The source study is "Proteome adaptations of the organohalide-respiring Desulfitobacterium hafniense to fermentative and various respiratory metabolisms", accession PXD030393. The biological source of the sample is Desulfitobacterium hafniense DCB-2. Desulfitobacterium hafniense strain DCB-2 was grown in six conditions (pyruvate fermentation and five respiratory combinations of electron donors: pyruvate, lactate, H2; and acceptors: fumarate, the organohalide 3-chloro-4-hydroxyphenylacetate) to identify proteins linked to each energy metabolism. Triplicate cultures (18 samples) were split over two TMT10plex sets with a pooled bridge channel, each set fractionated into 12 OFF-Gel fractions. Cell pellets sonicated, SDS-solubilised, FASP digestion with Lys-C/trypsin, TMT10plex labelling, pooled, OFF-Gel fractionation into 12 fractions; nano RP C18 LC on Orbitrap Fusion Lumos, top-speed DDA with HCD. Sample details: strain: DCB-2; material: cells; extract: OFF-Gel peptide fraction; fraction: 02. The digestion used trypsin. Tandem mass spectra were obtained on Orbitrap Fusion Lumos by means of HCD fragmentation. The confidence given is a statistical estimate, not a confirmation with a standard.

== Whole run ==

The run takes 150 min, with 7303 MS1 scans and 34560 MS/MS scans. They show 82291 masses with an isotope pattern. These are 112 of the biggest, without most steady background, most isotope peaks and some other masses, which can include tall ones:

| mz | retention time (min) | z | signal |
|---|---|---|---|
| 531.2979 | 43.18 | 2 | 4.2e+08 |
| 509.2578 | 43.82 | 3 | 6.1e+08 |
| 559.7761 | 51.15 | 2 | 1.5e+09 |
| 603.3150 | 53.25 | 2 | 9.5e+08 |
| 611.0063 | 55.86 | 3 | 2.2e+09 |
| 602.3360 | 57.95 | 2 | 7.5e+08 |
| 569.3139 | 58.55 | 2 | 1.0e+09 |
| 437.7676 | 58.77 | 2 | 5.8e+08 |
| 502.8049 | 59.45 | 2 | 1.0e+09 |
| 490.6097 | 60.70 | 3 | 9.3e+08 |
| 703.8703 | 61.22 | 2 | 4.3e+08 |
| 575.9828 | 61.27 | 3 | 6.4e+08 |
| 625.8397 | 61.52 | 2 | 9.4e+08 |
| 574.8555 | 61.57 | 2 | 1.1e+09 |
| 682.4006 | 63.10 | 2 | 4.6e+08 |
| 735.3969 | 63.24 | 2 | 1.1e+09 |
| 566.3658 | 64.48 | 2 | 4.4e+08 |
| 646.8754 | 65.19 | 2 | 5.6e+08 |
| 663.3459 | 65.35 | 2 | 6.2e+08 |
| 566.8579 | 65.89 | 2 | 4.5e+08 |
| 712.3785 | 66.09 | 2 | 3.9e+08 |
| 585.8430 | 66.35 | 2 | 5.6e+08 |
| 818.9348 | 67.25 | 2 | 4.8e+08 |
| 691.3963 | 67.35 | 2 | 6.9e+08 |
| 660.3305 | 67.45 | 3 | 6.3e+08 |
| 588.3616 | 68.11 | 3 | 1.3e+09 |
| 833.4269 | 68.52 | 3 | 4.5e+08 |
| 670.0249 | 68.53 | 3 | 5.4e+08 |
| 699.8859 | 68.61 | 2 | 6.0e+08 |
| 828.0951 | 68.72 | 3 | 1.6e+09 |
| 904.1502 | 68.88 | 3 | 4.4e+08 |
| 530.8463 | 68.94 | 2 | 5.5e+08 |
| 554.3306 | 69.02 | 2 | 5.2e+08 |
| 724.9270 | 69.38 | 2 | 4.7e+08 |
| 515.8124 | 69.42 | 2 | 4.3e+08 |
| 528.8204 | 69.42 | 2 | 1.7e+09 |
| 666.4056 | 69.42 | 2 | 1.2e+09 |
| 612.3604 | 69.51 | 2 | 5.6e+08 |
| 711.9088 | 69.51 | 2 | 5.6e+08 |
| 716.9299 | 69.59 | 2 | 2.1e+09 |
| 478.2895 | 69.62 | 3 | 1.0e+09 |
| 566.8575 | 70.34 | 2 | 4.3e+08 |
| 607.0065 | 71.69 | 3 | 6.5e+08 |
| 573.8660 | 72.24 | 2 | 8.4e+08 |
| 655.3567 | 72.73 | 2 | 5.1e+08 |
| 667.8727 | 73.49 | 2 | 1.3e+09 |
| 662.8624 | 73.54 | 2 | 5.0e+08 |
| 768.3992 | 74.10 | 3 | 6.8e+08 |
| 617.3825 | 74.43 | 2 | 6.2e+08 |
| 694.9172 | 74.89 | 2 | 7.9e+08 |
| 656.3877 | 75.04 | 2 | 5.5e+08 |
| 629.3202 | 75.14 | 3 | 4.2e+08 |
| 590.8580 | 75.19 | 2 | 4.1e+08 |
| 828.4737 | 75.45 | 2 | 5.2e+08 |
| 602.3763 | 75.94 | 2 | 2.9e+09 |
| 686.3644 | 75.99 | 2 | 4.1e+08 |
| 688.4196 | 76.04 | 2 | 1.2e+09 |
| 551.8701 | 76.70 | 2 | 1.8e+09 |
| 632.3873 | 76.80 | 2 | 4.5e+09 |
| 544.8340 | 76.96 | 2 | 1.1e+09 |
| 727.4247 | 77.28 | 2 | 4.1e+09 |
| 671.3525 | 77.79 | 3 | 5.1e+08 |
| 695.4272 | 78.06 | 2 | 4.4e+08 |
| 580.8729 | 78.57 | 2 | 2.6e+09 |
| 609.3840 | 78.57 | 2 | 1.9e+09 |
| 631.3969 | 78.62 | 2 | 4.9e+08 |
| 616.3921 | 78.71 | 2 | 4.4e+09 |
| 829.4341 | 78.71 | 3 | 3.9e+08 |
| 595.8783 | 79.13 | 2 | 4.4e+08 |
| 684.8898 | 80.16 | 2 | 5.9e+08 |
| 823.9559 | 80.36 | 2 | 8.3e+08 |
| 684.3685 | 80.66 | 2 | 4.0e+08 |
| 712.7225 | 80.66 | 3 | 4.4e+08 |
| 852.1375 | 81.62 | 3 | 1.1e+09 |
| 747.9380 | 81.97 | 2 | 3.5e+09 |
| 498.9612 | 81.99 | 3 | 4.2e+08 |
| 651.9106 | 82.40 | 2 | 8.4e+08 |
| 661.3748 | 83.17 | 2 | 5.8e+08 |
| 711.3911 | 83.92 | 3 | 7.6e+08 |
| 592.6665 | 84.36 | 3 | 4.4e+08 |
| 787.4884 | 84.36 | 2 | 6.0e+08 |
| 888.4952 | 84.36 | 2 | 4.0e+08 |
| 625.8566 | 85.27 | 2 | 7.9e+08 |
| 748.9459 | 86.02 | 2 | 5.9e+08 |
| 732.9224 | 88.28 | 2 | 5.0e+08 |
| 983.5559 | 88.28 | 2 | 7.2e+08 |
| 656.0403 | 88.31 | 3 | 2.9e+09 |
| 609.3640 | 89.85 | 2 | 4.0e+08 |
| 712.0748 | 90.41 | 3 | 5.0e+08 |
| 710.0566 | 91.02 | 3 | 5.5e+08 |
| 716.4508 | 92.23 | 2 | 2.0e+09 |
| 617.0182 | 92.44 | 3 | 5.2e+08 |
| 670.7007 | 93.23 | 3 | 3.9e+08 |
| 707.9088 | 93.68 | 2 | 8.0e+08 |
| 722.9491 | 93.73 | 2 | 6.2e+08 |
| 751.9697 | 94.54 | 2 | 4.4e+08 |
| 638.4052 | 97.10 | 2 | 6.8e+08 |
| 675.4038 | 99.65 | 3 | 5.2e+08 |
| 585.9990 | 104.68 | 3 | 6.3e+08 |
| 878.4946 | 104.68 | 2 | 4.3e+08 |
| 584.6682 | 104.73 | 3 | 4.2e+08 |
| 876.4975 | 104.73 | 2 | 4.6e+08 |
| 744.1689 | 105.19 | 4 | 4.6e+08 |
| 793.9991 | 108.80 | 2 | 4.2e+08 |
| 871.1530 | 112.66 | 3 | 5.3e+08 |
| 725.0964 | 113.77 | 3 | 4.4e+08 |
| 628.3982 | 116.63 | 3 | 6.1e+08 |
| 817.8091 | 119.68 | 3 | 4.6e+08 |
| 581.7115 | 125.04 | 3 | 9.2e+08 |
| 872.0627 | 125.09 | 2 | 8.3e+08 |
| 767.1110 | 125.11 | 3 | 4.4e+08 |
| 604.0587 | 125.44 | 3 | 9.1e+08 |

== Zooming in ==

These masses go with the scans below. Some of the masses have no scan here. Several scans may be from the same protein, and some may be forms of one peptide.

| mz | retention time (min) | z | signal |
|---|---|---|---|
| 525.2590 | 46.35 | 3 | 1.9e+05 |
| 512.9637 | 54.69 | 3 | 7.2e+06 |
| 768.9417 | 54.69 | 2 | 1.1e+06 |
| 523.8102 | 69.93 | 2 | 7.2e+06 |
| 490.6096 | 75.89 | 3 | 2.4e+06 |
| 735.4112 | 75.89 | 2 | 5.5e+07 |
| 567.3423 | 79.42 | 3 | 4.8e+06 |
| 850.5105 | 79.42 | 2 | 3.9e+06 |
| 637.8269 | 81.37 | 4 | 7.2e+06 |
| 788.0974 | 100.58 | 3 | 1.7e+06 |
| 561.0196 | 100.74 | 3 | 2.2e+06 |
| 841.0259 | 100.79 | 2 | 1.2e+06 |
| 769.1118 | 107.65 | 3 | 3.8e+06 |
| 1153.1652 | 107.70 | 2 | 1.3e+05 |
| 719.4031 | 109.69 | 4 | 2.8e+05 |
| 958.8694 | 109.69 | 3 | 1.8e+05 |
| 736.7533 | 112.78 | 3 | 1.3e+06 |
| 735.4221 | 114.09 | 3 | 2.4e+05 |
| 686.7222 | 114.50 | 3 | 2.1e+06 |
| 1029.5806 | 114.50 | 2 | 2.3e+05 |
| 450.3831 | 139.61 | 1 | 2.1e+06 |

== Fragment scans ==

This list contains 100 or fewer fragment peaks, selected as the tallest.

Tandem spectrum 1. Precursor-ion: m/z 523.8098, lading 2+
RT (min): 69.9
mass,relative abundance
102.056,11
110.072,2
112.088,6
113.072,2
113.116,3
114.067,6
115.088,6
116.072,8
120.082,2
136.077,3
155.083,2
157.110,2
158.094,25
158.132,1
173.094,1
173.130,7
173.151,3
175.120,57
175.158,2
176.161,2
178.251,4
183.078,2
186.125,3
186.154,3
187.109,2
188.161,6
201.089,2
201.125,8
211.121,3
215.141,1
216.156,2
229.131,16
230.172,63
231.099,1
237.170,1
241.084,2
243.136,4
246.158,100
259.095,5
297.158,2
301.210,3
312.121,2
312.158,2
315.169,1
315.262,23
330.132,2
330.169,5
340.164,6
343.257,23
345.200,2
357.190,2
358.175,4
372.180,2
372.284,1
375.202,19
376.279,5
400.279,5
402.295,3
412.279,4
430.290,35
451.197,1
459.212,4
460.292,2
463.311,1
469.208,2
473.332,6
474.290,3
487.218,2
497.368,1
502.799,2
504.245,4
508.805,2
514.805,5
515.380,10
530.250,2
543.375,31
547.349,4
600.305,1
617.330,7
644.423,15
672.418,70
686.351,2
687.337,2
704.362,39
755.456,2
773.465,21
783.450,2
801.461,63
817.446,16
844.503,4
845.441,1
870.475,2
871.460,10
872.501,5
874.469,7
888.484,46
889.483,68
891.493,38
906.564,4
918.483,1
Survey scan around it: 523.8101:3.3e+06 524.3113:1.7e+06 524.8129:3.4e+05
Identified fragments: 175.12 [y1 +R] | 246.16 [y2 +A] | 375.20 [y3 +E] | 504.25 [y4 +E] | 617.33 [y5 +L] | 704.36 [y6 +S] | 343.26 [b1 +[+229.1629]-I] | 430.29 [b2 +S] | 543.38 [b3 +L] | 672.42 [b4 +E] | 801.46 [b5 +E] | 872.50 [b6 +A] | 157.11 [y1-H2O] | 158.09 [y1-NH3] | 229.13 [y2-NH3] | 357.19 [y3-H2O] | 358.18 [y3-NH3] | 487.22 [y4-NH3] | 600.31 [y5-NH3] | 686.35 [y6-H2O] | 687.34 [y6-NH3] | 412.28 [b2-H2O] | 783.45 [b5-H2O] | 315.26 [a1] | 402.30 [a2] | 515.38 [a3] | 644.42 [a4] | 773.47 [a5] | 844.50 [a6] | 514.81 [precursor-H2O^2] | 173.09 [EA-CO internal] | 173.13 [SL-CO internal] | 183.08 [EA-H2O internal] | 201.09 [EA internal] | 201.13 [SL internal] | 215.14 [LE-CO internal] | 231.10 [EE-CO internal] | 241.08 [EE-H2O internal] | 243.14 [LE internal] | 259.10 [EE internal] | 312.12 [EEA-H2O internal] | 312.16 [SLE-H2O internal] | 330.13 [EEA internal] | 330.17 [SLE internal] | 372.18 [LEE internal] | 459.21 [SLEE internal] | 102.06 [imm(E)] | 112.09 [imm(R-NH3)] | 230.17 [cleaved tag]
Sequence: [+229.1629]-ISLEEAR, 99%
Protein: Carboxyl-terminal protease (Dhaf_4427, B8FVN0)

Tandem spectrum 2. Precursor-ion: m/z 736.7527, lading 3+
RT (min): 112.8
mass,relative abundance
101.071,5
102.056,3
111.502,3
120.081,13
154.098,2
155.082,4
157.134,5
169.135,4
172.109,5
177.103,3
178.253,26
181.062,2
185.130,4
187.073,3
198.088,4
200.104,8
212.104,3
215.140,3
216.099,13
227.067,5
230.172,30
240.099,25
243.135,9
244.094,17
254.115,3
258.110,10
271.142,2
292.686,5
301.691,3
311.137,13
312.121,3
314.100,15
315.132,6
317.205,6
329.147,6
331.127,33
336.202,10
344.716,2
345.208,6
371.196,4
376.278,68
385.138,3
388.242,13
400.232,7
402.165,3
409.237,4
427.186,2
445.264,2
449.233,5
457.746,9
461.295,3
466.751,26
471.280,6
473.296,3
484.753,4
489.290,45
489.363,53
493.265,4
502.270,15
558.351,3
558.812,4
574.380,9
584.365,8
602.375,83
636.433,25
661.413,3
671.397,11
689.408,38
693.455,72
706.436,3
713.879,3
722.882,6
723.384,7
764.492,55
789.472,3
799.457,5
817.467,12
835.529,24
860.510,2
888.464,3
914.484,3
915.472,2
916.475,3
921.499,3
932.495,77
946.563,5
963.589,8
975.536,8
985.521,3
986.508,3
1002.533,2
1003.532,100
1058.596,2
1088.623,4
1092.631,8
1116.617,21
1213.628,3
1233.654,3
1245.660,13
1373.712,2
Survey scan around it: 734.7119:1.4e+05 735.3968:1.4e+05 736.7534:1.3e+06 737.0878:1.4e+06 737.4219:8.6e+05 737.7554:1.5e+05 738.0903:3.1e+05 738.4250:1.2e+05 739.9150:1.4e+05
Identified fragments: 376.28 [y1 +K[+229.1629]] | 489.36 [y2 +L] | 636.43 [y3 +F] | 693.46 [y4 +G] | 764.49 [y5 +A] | 835.53 [y6 +A] | 963.59 [y7 +Q] | 1092.63 [y8 +E] | 317.21 [b1 +[+229.1629]-S] | 388.24 [b2 +A] | 489.29 [b3 +T] | 602.38 [b4 +L] | 689.41 [b5 +S] | 817.47 [b6 +Q] | 932.50 [b7 +D] | 1003.53 [b8 +A] | 1116.62 [b9 +I] | 1245.66 [b10 +E] | 1373.71 [b11 +Q] | 946.56 [y7-NH3] | 471.28 [b3-H2O] | 584.37 [b4-H2O] | 671.40 [b5-H2O] | 799.46 [b6-H2O] | 914.48 [b7-H2O] | 915.47 [b7-NH3] | 985.52 [b8-H2O] | 986.51 [b8-NH3] | 461.30 [a3] | 574.38 [a4] | 661.41 [a5] | 789.47 [a6] | 975.54 [a8] | 1088.62 [a9] | 157.13 [AI-CO internal] | 172.11 [QA-CO internal] | 185.13 [AI internal] | 187.07 [DA internal] | 198.09 [SQ-H2O internal] | 200.10 [QA internal] | 215.14 [TL internal] | 216.10 [SQ internal] | 240.10 [EQ-H2O internal] | 243.14 [IE internal] | 244.09 [QD internal] | 258.11 [EQ internal] | 271.14 [QAA internal] | 311.14 [EQA-H2O internal] | 315.13 [QDA internal] | 329.15 [EQA internal] | 331.13 [SQD internal] | 371.20 [IEQ internal] | 402.17 [SQDA internal] | 101.07 [imm(Q)] | 102.06 [imm(E)] | 120.08 [imm(F)] | 230.17 [cleaved tag] | 916.48 [b7-NH3 M+1]
Sequence: [+229.1629]-SATLSQDAIEQAAGFLK[+229.1629], 99%
Protein: DEAD/DEAH box helicase domain protein (Dhaf_2927, B8FYM7)

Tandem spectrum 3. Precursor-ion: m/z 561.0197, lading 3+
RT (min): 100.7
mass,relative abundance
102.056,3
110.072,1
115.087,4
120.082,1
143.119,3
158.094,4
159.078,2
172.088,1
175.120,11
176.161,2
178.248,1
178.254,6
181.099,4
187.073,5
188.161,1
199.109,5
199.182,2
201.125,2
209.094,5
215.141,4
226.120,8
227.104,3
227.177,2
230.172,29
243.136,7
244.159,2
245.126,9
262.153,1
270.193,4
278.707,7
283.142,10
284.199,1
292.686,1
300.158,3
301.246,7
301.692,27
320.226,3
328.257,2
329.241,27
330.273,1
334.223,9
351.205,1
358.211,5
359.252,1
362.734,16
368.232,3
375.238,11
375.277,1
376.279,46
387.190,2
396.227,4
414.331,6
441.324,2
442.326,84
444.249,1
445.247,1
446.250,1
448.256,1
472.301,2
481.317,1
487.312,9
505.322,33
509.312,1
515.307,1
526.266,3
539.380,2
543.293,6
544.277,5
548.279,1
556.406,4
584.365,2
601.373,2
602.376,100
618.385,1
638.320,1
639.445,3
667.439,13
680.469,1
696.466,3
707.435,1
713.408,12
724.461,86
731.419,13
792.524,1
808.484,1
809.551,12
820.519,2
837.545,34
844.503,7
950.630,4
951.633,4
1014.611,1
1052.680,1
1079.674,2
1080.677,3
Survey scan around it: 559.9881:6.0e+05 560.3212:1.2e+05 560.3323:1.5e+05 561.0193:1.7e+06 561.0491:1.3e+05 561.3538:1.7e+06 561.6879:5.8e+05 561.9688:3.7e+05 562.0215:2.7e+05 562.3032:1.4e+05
Identified fragments: 376.28 [y1 +K[+229.1629]] | 505.32 [y2 +E] | 602.38 [y3 +P] | 301.69 [y3^2] | 731.42 [y4 +E] | 844.50 [y5 +L] | 1014.61 [y7 +GL] | 329.24 [b1 +[+229.1629]-V] | 442.33 [b2 +I] | 539.38 [b3 +P] | 667.44 [b4 +Q] | 724.46 [b5 +G] | 837.55 [b6 +L] | 950.63 [b7 +L] | 1079.67 [b8 +E] | 359.25 [y1-NH3] | 487.31 [y2-H2O] | 244.16 [y2-H2O^2] | 584.37 [y3-H2O] | 292.69 [y3-H2O^2] | 713.41 [y4-H2O] | 707.44 [b5-NH3] | 820.52 [b6-NH3] | 301.25 [a1] | 414.33 [a2] | 639.45 [a4] | 696.47 [a5] | 809.55 [a6] | 199.11 [EP-CO internal] | 199.18 [LL-CO internal] | 209.09 [EP-H2O internal] | 215.14 [LE-CO internal] | 226.12 [PQ internal] | 227.10 [EP internal] | 227.18 [LL internal] | 243.14 [LE internal] | 283.14 [PQG internal] | 284.20 [GLL internal] | 396.23 [IPQG internal] | 509.31 [PQGLL internal] | 102.06 [imm(E)] | 230.17 [cleaved tag] | 951.63 [b7 M+1]
Sequence: [+229.1629]-VIPQGLLEPEK[+229.1629], 99%
Protein: Carboxyl-terminal protease (Dhaf_4427, B8FVN0)

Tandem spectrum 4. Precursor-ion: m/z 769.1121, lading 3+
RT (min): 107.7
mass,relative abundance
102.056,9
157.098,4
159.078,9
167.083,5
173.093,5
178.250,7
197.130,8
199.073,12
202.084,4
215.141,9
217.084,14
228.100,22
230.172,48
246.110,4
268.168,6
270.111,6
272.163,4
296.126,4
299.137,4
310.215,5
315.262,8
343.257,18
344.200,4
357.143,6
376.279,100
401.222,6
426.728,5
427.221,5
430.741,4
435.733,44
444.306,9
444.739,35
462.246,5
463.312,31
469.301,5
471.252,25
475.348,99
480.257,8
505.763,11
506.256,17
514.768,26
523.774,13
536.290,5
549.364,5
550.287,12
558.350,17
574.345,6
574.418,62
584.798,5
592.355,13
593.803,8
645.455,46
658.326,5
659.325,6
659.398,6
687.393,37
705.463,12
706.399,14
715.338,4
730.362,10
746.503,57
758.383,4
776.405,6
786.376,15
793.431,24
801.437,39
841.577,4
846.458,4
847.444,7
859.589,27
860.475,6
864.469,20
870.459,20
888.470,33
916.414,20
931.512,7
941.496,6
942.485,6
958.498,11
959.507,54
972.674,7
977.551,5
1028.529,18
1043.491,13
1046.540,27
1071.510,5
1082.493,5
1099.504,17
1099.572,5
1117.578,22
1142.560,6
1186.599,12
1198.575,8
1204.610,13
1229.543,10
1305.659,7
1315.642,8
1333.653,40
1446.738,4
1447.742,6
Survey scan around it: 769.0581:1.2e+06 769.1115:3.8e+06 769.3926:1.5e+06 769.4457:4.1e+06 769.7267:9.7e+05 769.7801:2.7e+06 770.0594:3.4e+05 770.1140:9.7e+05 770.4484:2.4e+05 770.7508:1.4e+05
Identified fragments: 376.28 [y1 +K[+229.1629]] | 475.35 [y2 +V] | 574.42 [y3 +V] | 645.46 [y4 +A] | 746.50 [y5 +T] | 859.59 [y6 +L] | 972.67 [y7 +I] | 931.51 [y16^2] | 343.26 [b1 +[+229.1629]-L] | 444.31 [b2 +T] | 558.35 [b3 +N] | 687.39 [b4 +E] | 801.44 [b5 +N] | 888.47 [b6 +S] | 959.51 [b7 +A] | 1046.54 [b8 +S] | 1117.58 [b9 +A] | 1204.61 [b10 +S] | 1333.65 [b11 +E] | 1446.74 [b12 +I] | 841.58 [y6-H2O] | 870.46 [b6-H2O] | 941.50 [b7-H2O] | 942.49 [b7-NH3] | 1028.53 [b8-H2O] | 1099.57 [b9-H2O] | 1186.60 [b10-H2O] | 1315.64 [b11-H2O] | 315.26 [a1] | 659.40 [a4] | 860.48 [a6] | 1305.66 [a11] | 159.08 [SA internal] | 173.09 [TA internal] | 197.13 [LT-H2O internal] | 199.07 [SE-H2O internal] | 202.08 [NS internal] | 215.14 [LT internal] | 217.08 [SE internal] | 228.10 [SAS-H2O internal] | 246.11 [SAS internal] | 272.16 [TAV internal] | 102.06 [imm(E)] | 230.17 [cleaved tag] | 1447.74 [b12 M+1]
Sequence: [+229.1629]-LTNENSASASEILTAVVK[+229.1629], 99%
Protein: Carboxyl-terminal protease (Dhaf_4427, B8FVN0)

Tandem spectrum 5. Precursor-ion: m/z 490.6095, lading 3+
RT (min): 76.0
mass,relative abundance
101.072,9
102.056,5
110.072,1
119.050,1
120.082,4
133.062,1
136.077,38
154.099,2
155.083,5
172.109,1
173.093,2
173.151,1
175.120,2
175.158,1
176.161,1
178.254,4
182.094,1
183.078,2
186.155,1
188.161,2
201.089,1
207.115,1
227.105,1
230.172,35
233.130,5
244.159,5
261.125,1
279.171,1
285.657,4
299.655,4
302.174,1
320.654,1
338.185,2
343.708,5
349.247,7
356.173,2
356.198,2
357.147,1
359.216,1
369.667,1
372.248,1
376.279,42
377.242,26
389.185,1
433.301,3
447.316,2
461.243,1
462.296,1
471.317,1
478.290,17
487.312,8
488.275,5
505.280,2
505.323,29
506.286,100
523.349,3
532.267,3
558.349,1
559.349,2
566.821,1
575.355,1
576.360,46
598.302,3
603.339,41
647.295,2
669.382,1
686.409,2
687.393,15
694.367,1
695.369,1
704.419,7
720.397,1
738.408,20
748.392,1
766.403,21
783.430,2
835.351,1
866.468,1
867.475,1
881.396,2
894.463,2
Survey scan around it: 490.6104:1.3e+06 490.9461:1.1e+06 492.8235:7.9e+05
Identified fragments: 376.28 [y1 +K[+229.1629]] | 505.32 [y2 +E] | 576.36 [y3 +A] | 704.42 [y4 +Q] | 377.24 [b1 +[+229.1629]-F] | 506.29 [b2 +E] | 603.34 [b3 +P] | 766.40 [b4 +Y] | 894.46 [b5 +Q] | 487.31 [y2-H2O] | 244.16 [y2-H2O^2] | 558.35 [y3-H2O] | 686.41 [y4-H2O] | 687.39 [y4-NH3] | 343.71 [y4-H2O^2] | 488.28 [b2-H2O] | 748.39 [b4-H2O] | 349.25 [a1] | 478.29 [a2] | 738.41 [a4] | 866.47 [a5] | 173.09 [AE-CO internal] | 183.08 [AE-H2O internal] | 201.09 [AE internal] | 227.11 [EP internal] | 233.13 [PY-CO internal] | 261.13 [PY internal] | 389.19 [PYQ internal] | 101.07 [imm(Q)] | 102.06 [imm(E)] | 120.08 [imm(F)] | 136.08 [imm(Y)] | 230.17 [cleaved tag]
Sequence: [+229.1629]-FEPYQAEK[+229.1629], 99%
Protein: Carboxyl-terminal protease (Dhaf_4427, B8FVN0)

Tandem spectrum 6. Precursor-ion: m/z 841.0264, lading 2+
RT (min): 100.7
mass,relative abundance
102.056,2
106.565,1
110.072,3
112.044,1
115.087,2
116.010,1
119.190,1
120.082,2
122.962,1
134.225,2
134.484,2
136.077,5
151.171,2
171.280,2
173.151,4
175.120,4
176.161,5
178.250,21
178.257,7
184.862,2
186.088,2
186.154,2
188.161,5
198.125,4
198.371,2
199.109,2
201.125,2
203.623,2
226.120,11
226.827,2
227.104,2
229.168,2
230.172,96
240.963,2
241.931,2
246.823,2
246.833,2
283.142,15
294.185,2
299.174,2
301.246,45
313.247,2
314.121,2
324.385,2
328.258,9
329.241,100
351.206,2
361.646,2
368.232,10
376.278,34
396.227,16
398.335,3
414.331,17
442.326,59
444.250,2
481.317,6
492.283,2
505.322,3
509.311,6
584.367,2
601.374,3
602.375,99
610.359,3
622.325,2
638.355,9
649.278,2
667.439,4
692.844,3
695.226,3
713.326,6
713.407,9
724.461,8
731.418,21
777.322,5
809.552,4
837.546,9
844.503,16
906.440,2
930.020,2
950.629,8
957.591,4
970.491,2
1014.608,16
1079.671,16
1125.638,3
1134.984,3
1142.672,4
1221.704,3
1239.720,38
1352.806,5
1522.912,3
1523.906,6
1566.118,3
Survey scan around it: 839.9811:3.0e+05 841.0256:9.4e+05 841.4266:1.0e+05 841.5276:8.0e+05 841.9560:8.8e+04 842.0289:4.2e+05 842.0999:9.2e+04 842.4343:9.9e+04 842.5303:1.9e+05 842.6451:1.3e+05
The same neutral mass as scan 3, at another charge and at about the same time. The peaks in common include scan 3's b7, b8, y1, y2, y3, y4, y5 and y7.
Identified fragments: 376.28 [y1 +K[+229.1629]] | 505.32 [y2 +E] | 602.38 [y3 +P] | 731.42 [y4 +E] | 844.50 [y5 +L] | 957.59 [y6 +L] | 1014.61 [y7 +G] | 1142.67 [y8 +Q] | 1239.72 [y9 +P] | 1352.81 [y10 +I] | 329.24 [b1 +[+229.1629]-V] | 442.33 [b2 +I] | 667.44 [b4 +PQ] | 724.46 [b5 +G] | 837.55 [b6 +L] | 950.63 [b7 +L] | 1079.67 [b8 +E] | 584.37 [y3-H2O] | 713.41 [y4-H2O] | 1125.64 [y8-NH3] | 1221.70 [y9-H2O] | 301.25 [a1] | 414.33 [a2] | 809.55 [a6] | 186.09 [QG internal] | 198.13 [PQ-CO internal] | 199.11 [EP-CO internal] | 226.12 [PQ internal] | 227.10 [EP internal] | 283.14 [PQG internal] | 299.17 [QGL internal] | 396.23 [IPQG internal] | 509.31 [PQGLL internal] | 638.36 [PQGLLE internal] | 102.06 [imm(E)] | 230.17 [cleaved tag]
Sequence: [+229.1629]-VIPQGLLEPEK[+229.1629], 99%
Protein: Carboxyl-terminal protease (Dhaf_4427, B8FVN0)

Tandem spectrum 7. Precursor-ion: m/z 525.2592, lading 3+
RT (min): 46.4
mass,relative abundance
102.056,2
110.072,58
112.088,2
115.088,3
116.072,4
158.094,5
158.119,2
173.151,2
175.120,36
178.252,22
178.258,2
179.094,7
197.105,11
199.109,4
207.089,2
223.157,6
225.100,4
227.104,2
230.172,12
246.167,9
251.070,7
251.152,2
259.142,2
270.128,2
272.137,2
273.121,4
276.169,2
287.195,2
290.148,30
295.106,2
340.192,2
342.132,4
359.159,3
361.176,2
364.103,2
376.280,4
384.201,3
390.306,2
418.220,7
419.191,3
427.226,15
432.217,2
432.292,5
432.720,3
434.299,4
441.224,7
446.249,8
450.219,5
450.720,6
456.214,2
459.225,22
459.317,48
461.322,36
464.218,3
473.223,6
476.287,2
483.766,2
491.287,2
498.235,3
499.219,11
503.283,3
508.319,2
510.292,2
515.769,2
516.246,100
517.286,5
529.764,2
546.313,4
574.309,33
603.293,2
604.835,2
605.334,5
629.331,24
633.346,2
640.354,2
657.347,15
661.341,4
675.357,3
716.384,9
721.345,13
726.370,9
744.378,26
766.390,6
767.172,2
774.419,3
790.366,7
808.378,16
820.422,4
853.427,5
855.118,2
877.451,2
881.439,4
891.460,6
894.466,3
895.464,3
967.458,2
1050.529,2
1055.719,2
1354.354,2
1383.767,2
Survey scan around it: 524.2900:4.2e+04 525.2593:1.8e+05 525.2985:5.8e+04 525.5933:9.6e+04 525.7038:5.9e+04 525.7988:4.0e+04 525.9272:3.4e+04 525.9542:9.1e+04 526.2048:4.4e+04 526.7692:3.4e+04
Identified fragments: 175.12 [y1 +R] | 290.15 [y2 +D] | 419.19 [y3 +E] | 516.25 [y4 +P] | 629.33 [y5 +I] | 766.39 [y6 +H] | 853.43 [y7 +S] | 446.25 [b2 +[+229.1629]-SQ[+0.9840]] | 517.29 [b3 +A] | 574.31 [b4 +G] | 721.35 [b5 +M[+15.9949]] | 808.38 [b6 +S] | 473.22 [b7^2 +H] | 529.76 [b8^2 +I] | 158.09 [y1-NH3] | 272.14 [y2-H2O] | 273.12 [y2-NH3] | 498.24 [y4-H2O] | 499.22 [y4-NH3] | 657.35 [b5-CH4SO] | 744.38 [b6-CH4SO] | 790.37 [b6-H2O] | 881.44 [b7-CH4SO] | 464.22 [b7-H2O^2] | 546.31 [a4] | 197.11 [SH-CO internal] | 199.11 [PE-CO internal] | 207.09 [SH-H2O internal] | 223.16 [HI-CO internal] | 225.10 [SH internal] | 227.10 [PE internal] | 251.15 [HI internal] | 340.19 [IPE internal] | 342.13 [PED internal] | 102.06 [imm(E)] | 110.07 [imm(H)] | 112.09 [imm(R-NH3)] | 230.17 [cleaved tag]
Sequence: [+229.1629]-SQ[+0.9840]AGM[+15.9949]SHIPEDR, 98%
Protein: ABC transporter related (Dhaf_2258, B8FSS8)

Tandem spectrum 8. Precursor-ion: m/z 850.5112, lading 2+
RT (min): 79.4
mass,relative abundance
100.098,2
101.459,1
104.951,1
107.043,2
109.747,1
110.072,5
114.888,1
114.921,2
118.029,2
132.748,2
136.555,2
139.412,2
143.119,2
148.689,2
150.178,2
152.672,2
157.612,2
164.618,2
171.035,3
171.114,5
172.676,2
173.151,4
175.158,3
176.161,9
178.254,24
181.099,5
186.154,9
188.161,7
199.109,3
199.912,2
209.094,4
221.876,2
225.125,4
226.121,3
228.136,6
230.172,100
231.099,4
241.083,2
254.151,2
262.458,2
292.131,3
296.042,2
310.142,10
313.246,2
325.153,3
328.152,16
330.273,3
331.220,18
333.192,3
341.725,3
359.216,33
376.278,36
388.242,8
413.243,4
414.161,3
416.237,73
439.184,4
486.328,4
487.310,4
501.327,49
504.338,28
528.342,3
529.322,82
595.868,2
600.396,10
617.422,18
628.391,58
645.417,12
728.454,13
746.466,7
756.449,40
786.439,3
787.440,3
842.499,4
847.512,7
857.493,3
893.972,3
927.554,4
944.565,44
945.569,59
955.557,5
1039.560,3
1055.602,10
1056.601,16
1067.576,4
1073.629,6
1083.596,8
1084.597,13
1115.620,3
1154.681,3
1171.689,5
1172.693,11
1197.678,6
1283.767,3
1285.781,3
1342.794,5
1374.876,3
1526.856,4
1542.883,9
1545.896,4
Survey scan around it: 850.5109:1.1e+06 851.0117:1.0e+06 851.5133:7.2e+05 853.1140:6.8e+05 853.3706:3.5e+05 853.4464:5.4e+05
Identified fragments: 376.28 [y1 +K[+229.1629]] | 504.34 [y2 +Q] | 617.42 [y3 +I] | 746.47 [y4 +E] | 847.51 [y5 +T] | 944.57 [y6 +P] | 1171.69 [y8 +VQ] | 359.22 [b1 +[+229.1629]-E] | 416.24 [b2 +G] | 529.32 [b3 +I] | 628.39 [b4 +V] | 756.45 [b5 +Q] | 1083.60 [b8 +PTE] | 486.33 [y2-H2O] | 487.31 [y2-NH3] | 600.40 [y3-NH3] | 728.45 [y4-H2O] | 1055.60 [y7-NH3] | 331.22 [a1] | 388.24 [a2] | 501.33 [a3] | 143.12 [GI-CO internal] | 171.11 [GI internal] | 181.10 [PT-H2O internal] | 199.11 [PT internal] | 226.12 [QP internal] | 228.14 [VQ internal] | 231.10 [TE internal] | 310.14 [PTE-H2O internal] | 328.15 [PTE internal] | 230.17 [cleaved tag]
Sequence: [+229.1629]-EGIVQPTEIQK[+229.1629], 99%
Protein: DEAD/DEAH box helicase domain protein (Dhaf_2927, B8FYM7)

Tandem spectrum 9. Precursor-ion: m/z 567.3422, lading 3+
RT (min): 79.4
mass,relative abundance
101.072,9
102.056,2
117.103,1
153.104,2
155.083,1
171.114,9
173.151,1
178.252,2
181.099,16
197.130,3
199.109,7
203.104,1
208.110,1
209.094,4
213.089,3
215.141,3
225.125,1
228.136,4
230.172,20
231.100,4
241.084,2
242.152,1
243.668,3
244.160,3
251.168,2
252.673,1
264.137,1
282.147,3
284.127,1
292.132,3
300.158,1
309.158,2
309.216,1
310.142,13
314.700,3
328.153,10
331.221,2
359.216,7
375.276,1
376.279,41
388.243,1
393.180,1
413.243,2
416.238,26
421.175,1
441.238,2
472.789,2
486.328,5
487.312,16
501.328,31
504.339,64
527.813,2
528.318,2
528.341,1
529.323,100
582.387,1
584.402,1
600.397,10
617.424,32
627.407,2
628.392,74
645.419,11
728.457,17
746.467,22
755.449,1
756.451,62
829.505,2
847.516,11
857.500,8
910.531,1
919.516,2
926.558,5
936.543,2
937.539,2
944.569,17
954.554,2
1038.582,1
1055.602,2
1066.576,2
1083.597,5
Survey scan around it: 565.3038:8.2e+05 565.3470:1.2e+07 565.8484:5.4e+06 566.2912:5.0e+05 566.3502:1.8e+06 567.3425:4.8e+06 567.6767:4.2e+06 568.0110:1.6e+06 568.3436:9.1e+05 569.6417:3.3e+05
Same neutral mass as scan 8, in a different charge state and at about the same time. Shared peaks include scan 8's b5, b8, y1, y2, y3, y4, y5 and y6.
Identified fragments: 376.28 [y1 +K[+229.1629]] | 504.34 [y2 +Q] | 252.67 [y2^2] | 617.42 [y3 +I] | 309.22 [y3^2] | 746.47 [y4 +E] | 847.52 [y5 +T] | 944.57 [y6 +P] | 472.79 [y6^2] | 359.22 [b1 +[+229.1629]-E] | 416.24 [b2 +G] | 529.32 [b3 +I] | 628.39 [b4 +V] | 756.45 [b5 +Q] | 954.55 [b7 +PT] | 1083.60 [b8 +E] | 486.33 [y2-H2O] | 487.31 [y2-NH3] | 244.16 [y2-NH3^2] | 600.40 [y3-NH3] | 728.46 [y4-H2O] | 829.51 [y5-H2O] | 926.56 [y6-H2O] | 1055.60 [y7-NH3] | 527.81 [y7-H2O^2] | 936.54 [b7-H2O] | 1066.58 [b8-NH3] | 331.22 [a1] | 388.24 [a2] | 501.33 [a3] | 171.11 [GI internal] | 181.10 [PT-H2O internal] | 199.11 [PT internal] | 203.10 [TE-CO internal] | 213.09 [TE-H2O internal] | 228.14 [VQ internal] | 231.10 [TE internal] | 242.15 [IQ internal] | 310.14 [PTE-H2O internal] | 328.15 [PTE internal] | 441.24 [PTEI internal] | 101.07 [imm(Q)] | 102.06 [imm(E)] | 230.17 [cleaved tag] | 937.54 [b7-H2O M+1]
Sequence: [+229.1629]-EGIVQPTEIQK[+229.1629], 99%
Protein: DEAD/DEAH box helicase domain protein (Dhaf_2927, B8FYM7)

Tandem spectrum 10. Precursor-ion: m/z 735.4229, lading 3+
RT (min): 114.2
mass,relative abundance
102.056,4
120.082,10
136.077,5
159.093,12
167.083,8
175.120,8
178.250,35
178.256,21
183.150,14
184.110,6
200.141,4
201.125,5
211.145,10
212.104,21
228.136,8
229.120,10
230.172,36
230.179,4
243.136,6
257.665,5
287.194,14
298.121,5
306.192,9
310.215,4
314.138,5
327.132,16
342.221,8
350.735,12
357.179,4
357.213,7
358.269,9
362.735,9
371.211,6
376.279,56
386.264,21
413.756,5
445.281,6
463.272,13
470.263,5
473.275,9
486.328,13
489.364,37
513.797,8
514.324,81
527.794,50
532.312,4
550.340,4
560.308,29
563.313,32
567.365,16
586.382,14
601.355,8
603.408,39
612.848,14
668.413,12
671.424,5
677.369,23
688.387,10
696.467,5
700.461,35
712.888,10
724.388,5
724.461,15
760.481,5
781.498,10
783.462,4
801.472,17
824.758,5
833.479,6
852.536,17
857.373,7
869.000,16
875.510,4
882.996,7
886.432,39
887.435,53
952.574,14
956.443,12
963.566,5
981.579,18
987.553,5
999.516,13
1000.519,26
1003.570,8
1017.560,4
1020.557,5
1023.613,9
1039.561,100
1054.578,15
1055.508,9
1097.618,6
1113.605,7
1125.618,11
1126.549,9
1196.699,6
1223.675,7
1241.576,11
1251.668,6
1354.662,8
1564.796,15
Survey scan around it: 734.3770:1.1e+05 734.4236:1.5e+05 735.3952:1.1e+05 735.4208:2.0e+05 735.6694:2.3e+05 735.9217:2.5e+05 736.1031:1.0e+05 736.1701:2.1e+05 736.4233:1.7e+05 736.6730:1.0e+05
Identified fragments: 376.28 [y1 +K[+229.1629]] | 489.36 [y2 +L] | 760.48 [y5 +GDV] | 875.51 [y6 +D] | 287.19 [b1 +[+229.1629]-G] | 601.36 [b4 +SVQ] | 688.39 [b5 +S] | 801.47 [b6 +L] | 987.55 [b7 +W] | 358.27 [y1-H2O] | 783.46 [b6-H2O] | 159.09 [imm(W)] | 230.17 [cleaved tag]
Sequence: [+229.1629]-GSVQSLWQLTDGDVLK[+229.1629], 90%
Protein: Carboxyl-terminal protease (Dhaf_4427, B8FVN0)

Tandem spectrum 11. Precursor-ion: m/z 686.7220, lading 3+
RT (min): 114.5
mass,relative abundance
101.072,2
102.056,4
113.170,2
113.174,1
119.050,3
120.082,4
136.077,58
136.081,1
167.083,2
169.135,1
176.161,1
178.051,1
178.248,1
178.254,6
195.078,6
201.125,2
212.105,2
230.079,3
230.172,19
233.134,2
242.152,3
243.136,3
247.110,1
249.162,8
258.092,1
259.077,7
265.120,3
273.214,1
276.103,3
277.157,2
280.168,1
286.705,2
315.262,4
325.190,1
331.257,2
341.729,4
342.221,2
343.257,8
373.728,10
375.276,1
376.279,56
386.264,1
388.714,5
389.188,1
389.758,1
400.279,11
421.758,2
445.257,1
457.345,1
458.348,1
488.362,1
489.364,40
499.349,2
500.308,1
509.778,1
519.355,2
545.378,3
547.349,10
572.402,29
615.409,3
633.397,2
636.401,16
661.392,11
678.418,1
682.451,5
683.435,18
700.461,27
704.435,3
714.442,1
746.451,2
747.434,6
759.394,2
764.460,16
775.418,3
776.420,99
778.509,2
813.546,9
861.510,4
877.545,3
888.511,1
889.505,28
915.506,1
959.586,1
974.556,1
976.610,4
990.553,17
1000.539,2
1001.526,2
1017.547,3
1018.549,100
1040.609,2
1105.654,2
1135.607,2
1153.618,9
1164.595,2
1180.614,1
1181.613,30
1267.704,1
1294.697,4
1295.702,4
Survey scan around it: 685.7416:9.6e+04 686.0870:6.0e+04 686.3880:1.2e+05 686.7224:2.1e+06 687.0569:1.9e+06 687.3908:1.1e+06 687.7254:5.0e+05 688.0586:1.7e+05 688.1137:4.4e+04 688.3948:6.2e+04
Identified fragments: 376.28 [y1 +K[+229.1629]] | 489.36 [y2 +I] | 636.40 [y3 +M[+15.9949]] | 764.46 [y4 +Q] | 877.55 [y5 +I] | 1040.61 [y6 +Y] | 343.26 [b1 +[+229.1629]-L] | 400.28 [b2 +G] | 547.35 [b3 +F] | 661.39 [b4 +N] | 776.42 [b5 +D] | 889.51 [b6 +L] | 1018.55 [b7 +E] | 1181.61 [b8 +Y] | 1294.70 [b9 +I] | 572.40 [y3-CH4SO] | 700.46 [y4-CH4SO] | 746.45 [y4-H2O] | 747.43 [y4-NH3] | 813.55 [y5-CH4SO] | 976.61 [y6-CH4SO] | 1105.65 [y7-CH4SO] | 759.39 [b5-NH3] | 1000.54 [b7-H2O] | 1001.53 [b7-NH3] | 1164.60 [b8-NH3] | 315.26 [a1] | 519.36 [a3] | 633.40 [a4] | 861.51 [a6] | 990.55 [a7] | 1153.62 [a8] | 230.08 [ND internal] | 242.15 [IQ internal] | 243.14 [LE internal] | 249.16 [YI-CO internal] | 276.10 [QM[+15.9949] internal] | 277.16 [YI internal] | 389.19 [IQM[+15.9949] internal] | 101.07 [imm(Q)] | 102.06 [imm(E)] | 120.08 [imm(F)] | 136.08 [imm(Y)] | 230.17 [cleaved tag] | 1295.70 [b9 M+1]
Sequence: [+229.1629]-LGFNDLEYIQM[+15.9949]IK[+229.1629], 99%
Protein: GCN5-related N-acetyltransferase (Dhaf_3246, B8G1L2)

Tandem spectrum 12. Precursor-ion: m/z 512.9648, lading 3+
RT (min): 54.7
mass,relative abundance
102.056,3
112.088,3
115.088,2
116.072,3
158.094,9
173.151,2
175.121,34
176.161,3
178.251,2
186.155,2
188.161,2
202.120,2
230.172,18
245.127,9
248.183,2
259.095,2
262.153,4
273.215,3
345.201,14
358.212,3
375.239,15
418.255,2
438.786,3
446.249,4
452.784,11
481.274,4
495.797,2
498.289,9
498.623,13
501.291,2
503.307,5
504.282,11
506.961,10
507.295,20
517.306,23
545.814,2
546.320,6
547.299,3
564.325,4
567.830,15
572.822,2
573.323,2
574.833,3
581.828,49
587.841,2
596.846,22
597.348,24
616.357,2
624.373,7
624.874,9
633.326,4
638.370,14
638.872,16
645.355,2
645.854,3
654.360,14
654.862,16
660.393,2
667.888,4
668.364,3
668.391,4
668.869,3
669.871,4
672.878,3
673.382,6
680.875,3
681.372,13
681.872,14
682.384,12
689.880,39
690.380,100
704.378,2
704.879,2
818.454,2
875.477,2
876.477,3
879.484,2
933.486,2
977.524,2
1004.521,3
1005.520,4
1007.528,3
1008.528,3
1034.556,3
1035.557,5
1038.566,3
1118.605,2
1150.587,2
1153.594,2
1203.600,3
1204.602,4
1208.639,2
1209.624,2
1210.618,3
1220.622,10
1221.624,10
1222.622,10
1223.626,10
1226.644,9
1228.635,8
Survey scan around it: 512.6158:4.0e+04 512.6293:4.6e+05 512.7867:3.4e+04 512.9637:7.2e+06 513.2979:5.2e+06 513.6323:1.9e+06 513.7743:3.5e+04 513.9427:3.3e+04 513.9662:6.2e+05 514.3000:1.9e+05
Identified fragments: 175.12 [y1 +R] | 262.15 [y2 +S] | 375.24 [y3 +L] | 504.28 [y4 +E] | 633.33 [y5 +E] | 495.80 [y6^2 +K[+229.1629]] | 546.32 [y7^2 +T] | 596.85 [y8^2 +T] | 345.20 [b1 +[+229.1629]-D] | 446.25 [b2 +T] | 547.30 [b3 +T] | 452.78 [b4^2 +K[+229.1629]] | 517.31 [b5^2 +E] | 581.83 [b6^2 +E] | 638.37 [b7^2 +L] | 158.09 [y1-NH3] | 245.13 [y2-NH3] | 358.21 [y3-NH3] | 587.84 [y8-H2O^2] | 572.82 [b6-H2O^2] | 672.88 [b8-H2O^2] | 418.26 [a2] | 506.96 [precursor-H2O^3] | 616.36 [K[+229.1629]EE internal] | 102.06 [imm(E)] | 112.09 [imm(R-NH3)] | 230.17 [cleaved tag] | 573.32 [b6-H2O^2 M+1] | 597.35 [y8^2 M+1] | 638.87 [b7^2 M+1] | 673.38 [b8-H2O^2 M+1]
Sequence: [+229.1629]-DTTK[+229.1629]EELSR, 99%
Protein: ABC transporter related (Dhaf_2258, B8FSS8)

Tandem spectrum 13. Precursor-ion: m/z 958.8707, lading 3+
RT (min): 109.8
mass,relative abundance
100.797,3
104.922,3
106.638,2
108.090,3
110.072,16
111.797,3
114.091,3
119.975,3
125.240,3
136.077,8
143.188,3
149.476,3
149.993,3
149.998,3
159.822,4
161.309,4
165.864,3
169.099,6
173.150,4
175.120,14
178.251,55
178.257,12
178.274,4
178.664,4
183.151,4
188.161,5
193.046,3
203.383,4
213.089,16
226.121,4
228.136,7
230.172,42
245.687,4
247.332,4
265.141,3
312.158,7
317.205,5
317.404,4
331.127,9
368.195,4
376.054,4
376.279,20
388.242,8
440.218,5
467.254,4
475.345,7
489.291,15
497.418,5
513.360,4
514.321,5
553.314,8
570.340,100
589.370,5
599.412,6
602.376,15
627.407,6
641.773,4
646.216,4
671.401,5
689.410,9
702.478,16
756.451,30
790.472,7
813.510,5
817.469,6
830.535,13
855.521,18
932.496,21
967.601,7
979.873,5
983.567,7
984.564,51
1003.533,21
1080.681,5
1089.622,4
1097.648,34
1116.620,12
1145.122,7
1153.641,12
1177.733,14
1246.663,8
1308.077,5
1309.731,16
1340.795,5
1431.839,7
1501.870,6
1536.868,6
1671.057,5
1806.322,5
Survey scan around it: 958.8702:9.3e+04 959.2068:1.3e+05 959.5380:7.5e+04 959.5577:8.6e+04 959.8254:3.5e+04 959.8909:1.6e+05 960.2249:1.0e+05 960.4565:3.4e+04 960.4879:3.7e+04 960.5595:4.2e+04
Relative to scan 2, this peptide measures about 666.35 Da heavier. Shared peaks include that scan's b2, b3, b4, b5, b6, b7, b8 and b9. Shifted by that mass: scan 2's y6 to 1501.87 (y12 here).
Identified fragments: 175.12 [y1 +R] | 570.34 [y5] | 1501.87 [y12] | 317.21 [b1 +[+229.1629]-S] | 388.24 [b2 +A] | 489.29 [b3 +T] | 602.38 [b4 +L] | 689.41 [b5 +S] | 817.47 [b6 +Q] | 932.50 [b7 +D] | 1003.53 [b8 +A] | 1116.62 [b9 +I] | 553.31 [y5-NH3] | 671.40 [b5-H2O] | 331.13 [SQD internal] | 230.17 [cleaved tag]
Sequence: [+229.1629]-SATLSQDAIEQAAGFLK[+229.1629]DPAVQR, 99%
Protein: DEAD/DEAH box helicase domain protein (Dhaf_2927, B8FYM7)

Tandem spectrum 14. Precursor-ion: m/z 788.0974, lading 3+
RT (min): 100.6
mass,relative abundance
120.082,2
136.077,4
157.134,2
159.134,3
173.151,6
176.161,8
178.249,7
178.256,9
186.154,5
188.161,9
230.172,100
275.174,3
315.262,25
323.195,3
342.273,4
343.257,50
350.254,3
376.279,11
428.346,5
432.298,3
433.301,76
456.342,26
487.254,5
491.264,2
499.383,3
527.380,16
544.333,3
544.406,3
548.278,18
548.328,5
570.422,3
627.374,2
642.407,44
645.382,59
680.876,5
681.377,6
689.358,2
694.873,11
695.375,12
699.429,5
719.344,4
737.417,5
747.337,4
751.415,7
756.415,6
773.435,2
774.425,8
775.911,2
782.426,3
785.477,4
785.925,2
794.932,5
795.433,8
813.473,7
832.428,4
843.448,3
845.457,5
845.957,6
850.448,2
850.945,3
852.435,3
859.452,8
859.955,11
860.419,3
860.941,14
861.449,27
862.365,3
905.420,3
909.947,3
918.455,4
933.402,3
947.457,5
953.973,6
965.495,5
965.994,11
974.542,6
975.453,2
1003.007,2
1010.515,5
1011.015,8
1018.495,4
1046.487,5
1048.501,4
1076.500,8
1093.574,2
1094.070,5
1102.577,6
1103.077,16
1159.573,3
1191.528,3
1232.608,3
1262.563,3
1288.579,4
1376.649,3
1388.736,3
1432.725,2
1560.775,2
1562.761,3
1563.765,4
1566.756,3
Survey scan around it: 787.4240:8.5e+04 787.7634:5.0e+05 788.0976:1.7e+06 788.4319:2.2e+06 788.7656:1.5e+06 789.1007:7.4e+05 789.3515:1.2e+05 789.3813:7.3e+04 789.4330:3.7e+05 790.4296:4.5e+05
Identified fragments: none
Sequence: no peptide assigned

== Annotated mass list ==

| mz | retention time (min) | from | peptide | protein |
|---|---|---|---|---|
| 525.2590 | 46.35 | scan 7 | [+229.1629]-SQ[+0.9840]AGM[+15.9949]SHIPEDR | ABC transporter related (B8FSS8) |
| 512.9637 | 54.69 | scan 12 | [+229.1629]-DTTK[+229.1629]EELSR | ABC transporter related (B8FSS8) |
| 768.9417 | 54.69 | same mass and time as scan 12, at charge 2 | [+229.1629]-DTTK[+229.1629]EELSR | ABC transporter related (B8FSS8) |
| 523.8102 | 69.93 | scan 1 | [+229.1629]-ISLEEAR | Carboxyl-terminal protease (B8FVN0) |
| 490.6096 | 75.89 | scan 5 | [+229.1629]-FEPYQAEK[+229.1629] | Carboxyl-terminal protease (B8FVN0) |
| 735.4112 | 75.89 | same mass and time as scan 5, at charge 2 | [+229.1629]-FEPYQAEK[+229.1629] | Carboxyl-terminal protease (B8FVN0) |
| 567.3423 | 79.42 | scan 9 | [+229.1629]-EGIVQPTEIQK[+229.1629] | DEAD/DEAH box helicase domain protein (B8FYM7) |
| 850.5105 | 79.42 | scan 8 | [+229.1629]-EGIVQPTEIQK[+229.1629] | DEAD/DEAH box helicase domain protein (B8FYM7) |
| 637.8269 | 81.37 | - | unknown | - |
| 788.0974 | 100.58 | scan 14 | unknown | - |
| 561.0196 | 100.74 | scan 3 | [+229.1629]-VIPQGLLEPEK[+229.1629] | Carboxyl-terminal protease (B8FVN0) |
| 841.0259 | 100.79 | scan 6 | [+229.1629]-VIPQGLLEPEK[+229.1629] | Carboxyl-terminal protease (B8FVN0) |
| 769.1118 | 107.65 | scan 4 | [+229.1629]-LTNENSASASEILTAVVK[+229.1629] | Carboxyl-terminal protease (B8FVN0) |
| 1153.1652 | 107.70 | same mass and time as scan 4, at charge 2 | [+229.1629]-LTNENSASASEILTAVVK[+229.1629] | Carboxyl-terminal protease (B8FVN0) |
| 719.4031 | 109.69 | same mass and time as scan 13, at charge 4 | [+229.1629]-SATLSQDAIEQAAGFLK[+229.1629]DPAVQR | DEAD/DEAH box helicase domain protein (B8FYM7) |
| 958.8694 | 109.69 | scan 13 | [+229.1629]-SATLSQDAIEQAAGFLK[+229.1629]DPAVQR | DEAD/DEAH box helicase domain protein (B8FYM7) |
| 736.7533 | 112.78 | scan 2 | [+229.1629]-SATLSQDAIEQAAGFLK[+229.1629] | DEAD/DEAH box helicase domain protein (B8FYM7) |
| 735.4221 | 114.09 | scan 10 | [+229.1629]-GSVQSLWQLTDGDVLK[+229.1629] | Carboxyl-terminal protease (B8FVN0) |
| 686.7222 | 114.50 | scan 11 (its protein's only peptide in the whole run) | [+229.1629]-LGFNDLEYIQM[+15.9949]IK[+229.1629] | GCN5-related N-acetyltransferase (B8G1L2) (rests on one peptide) |
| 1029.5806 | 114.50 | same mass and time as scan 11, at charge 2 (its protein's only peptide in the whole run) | [+229.1629]-LGFNDLEYIQM[+15.9949]IK[+229.1629] | GCN5-related N-acetyltransferase (B8G1L2) (rests on one peptide) |
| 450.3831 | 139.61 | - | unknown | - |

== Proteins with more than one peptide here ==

- Scans 1, 3, 4, 5, 6 and 10: 5 peptides of Carboxyl-terminal protease (Dhaf_4427, B8FVN0). These scans cover residues 267-274, 286-303, 319-334, 400-406 and 512-522 of its 554 residues.
- Scans 2, 8, 9 and 13: 3 peptides of DEAD/DEAH box helicase domain protein (Dhaf_2927, B8FYM7). These scans cover residues 26-36 and 190-212 of its 443 residues.
- Scans 7 and 12: 2 peptides of ABC transporter related (Dhaf_2258, B8FSS8). These scans cover residues 227-235 and 332-343 of its 514 residues.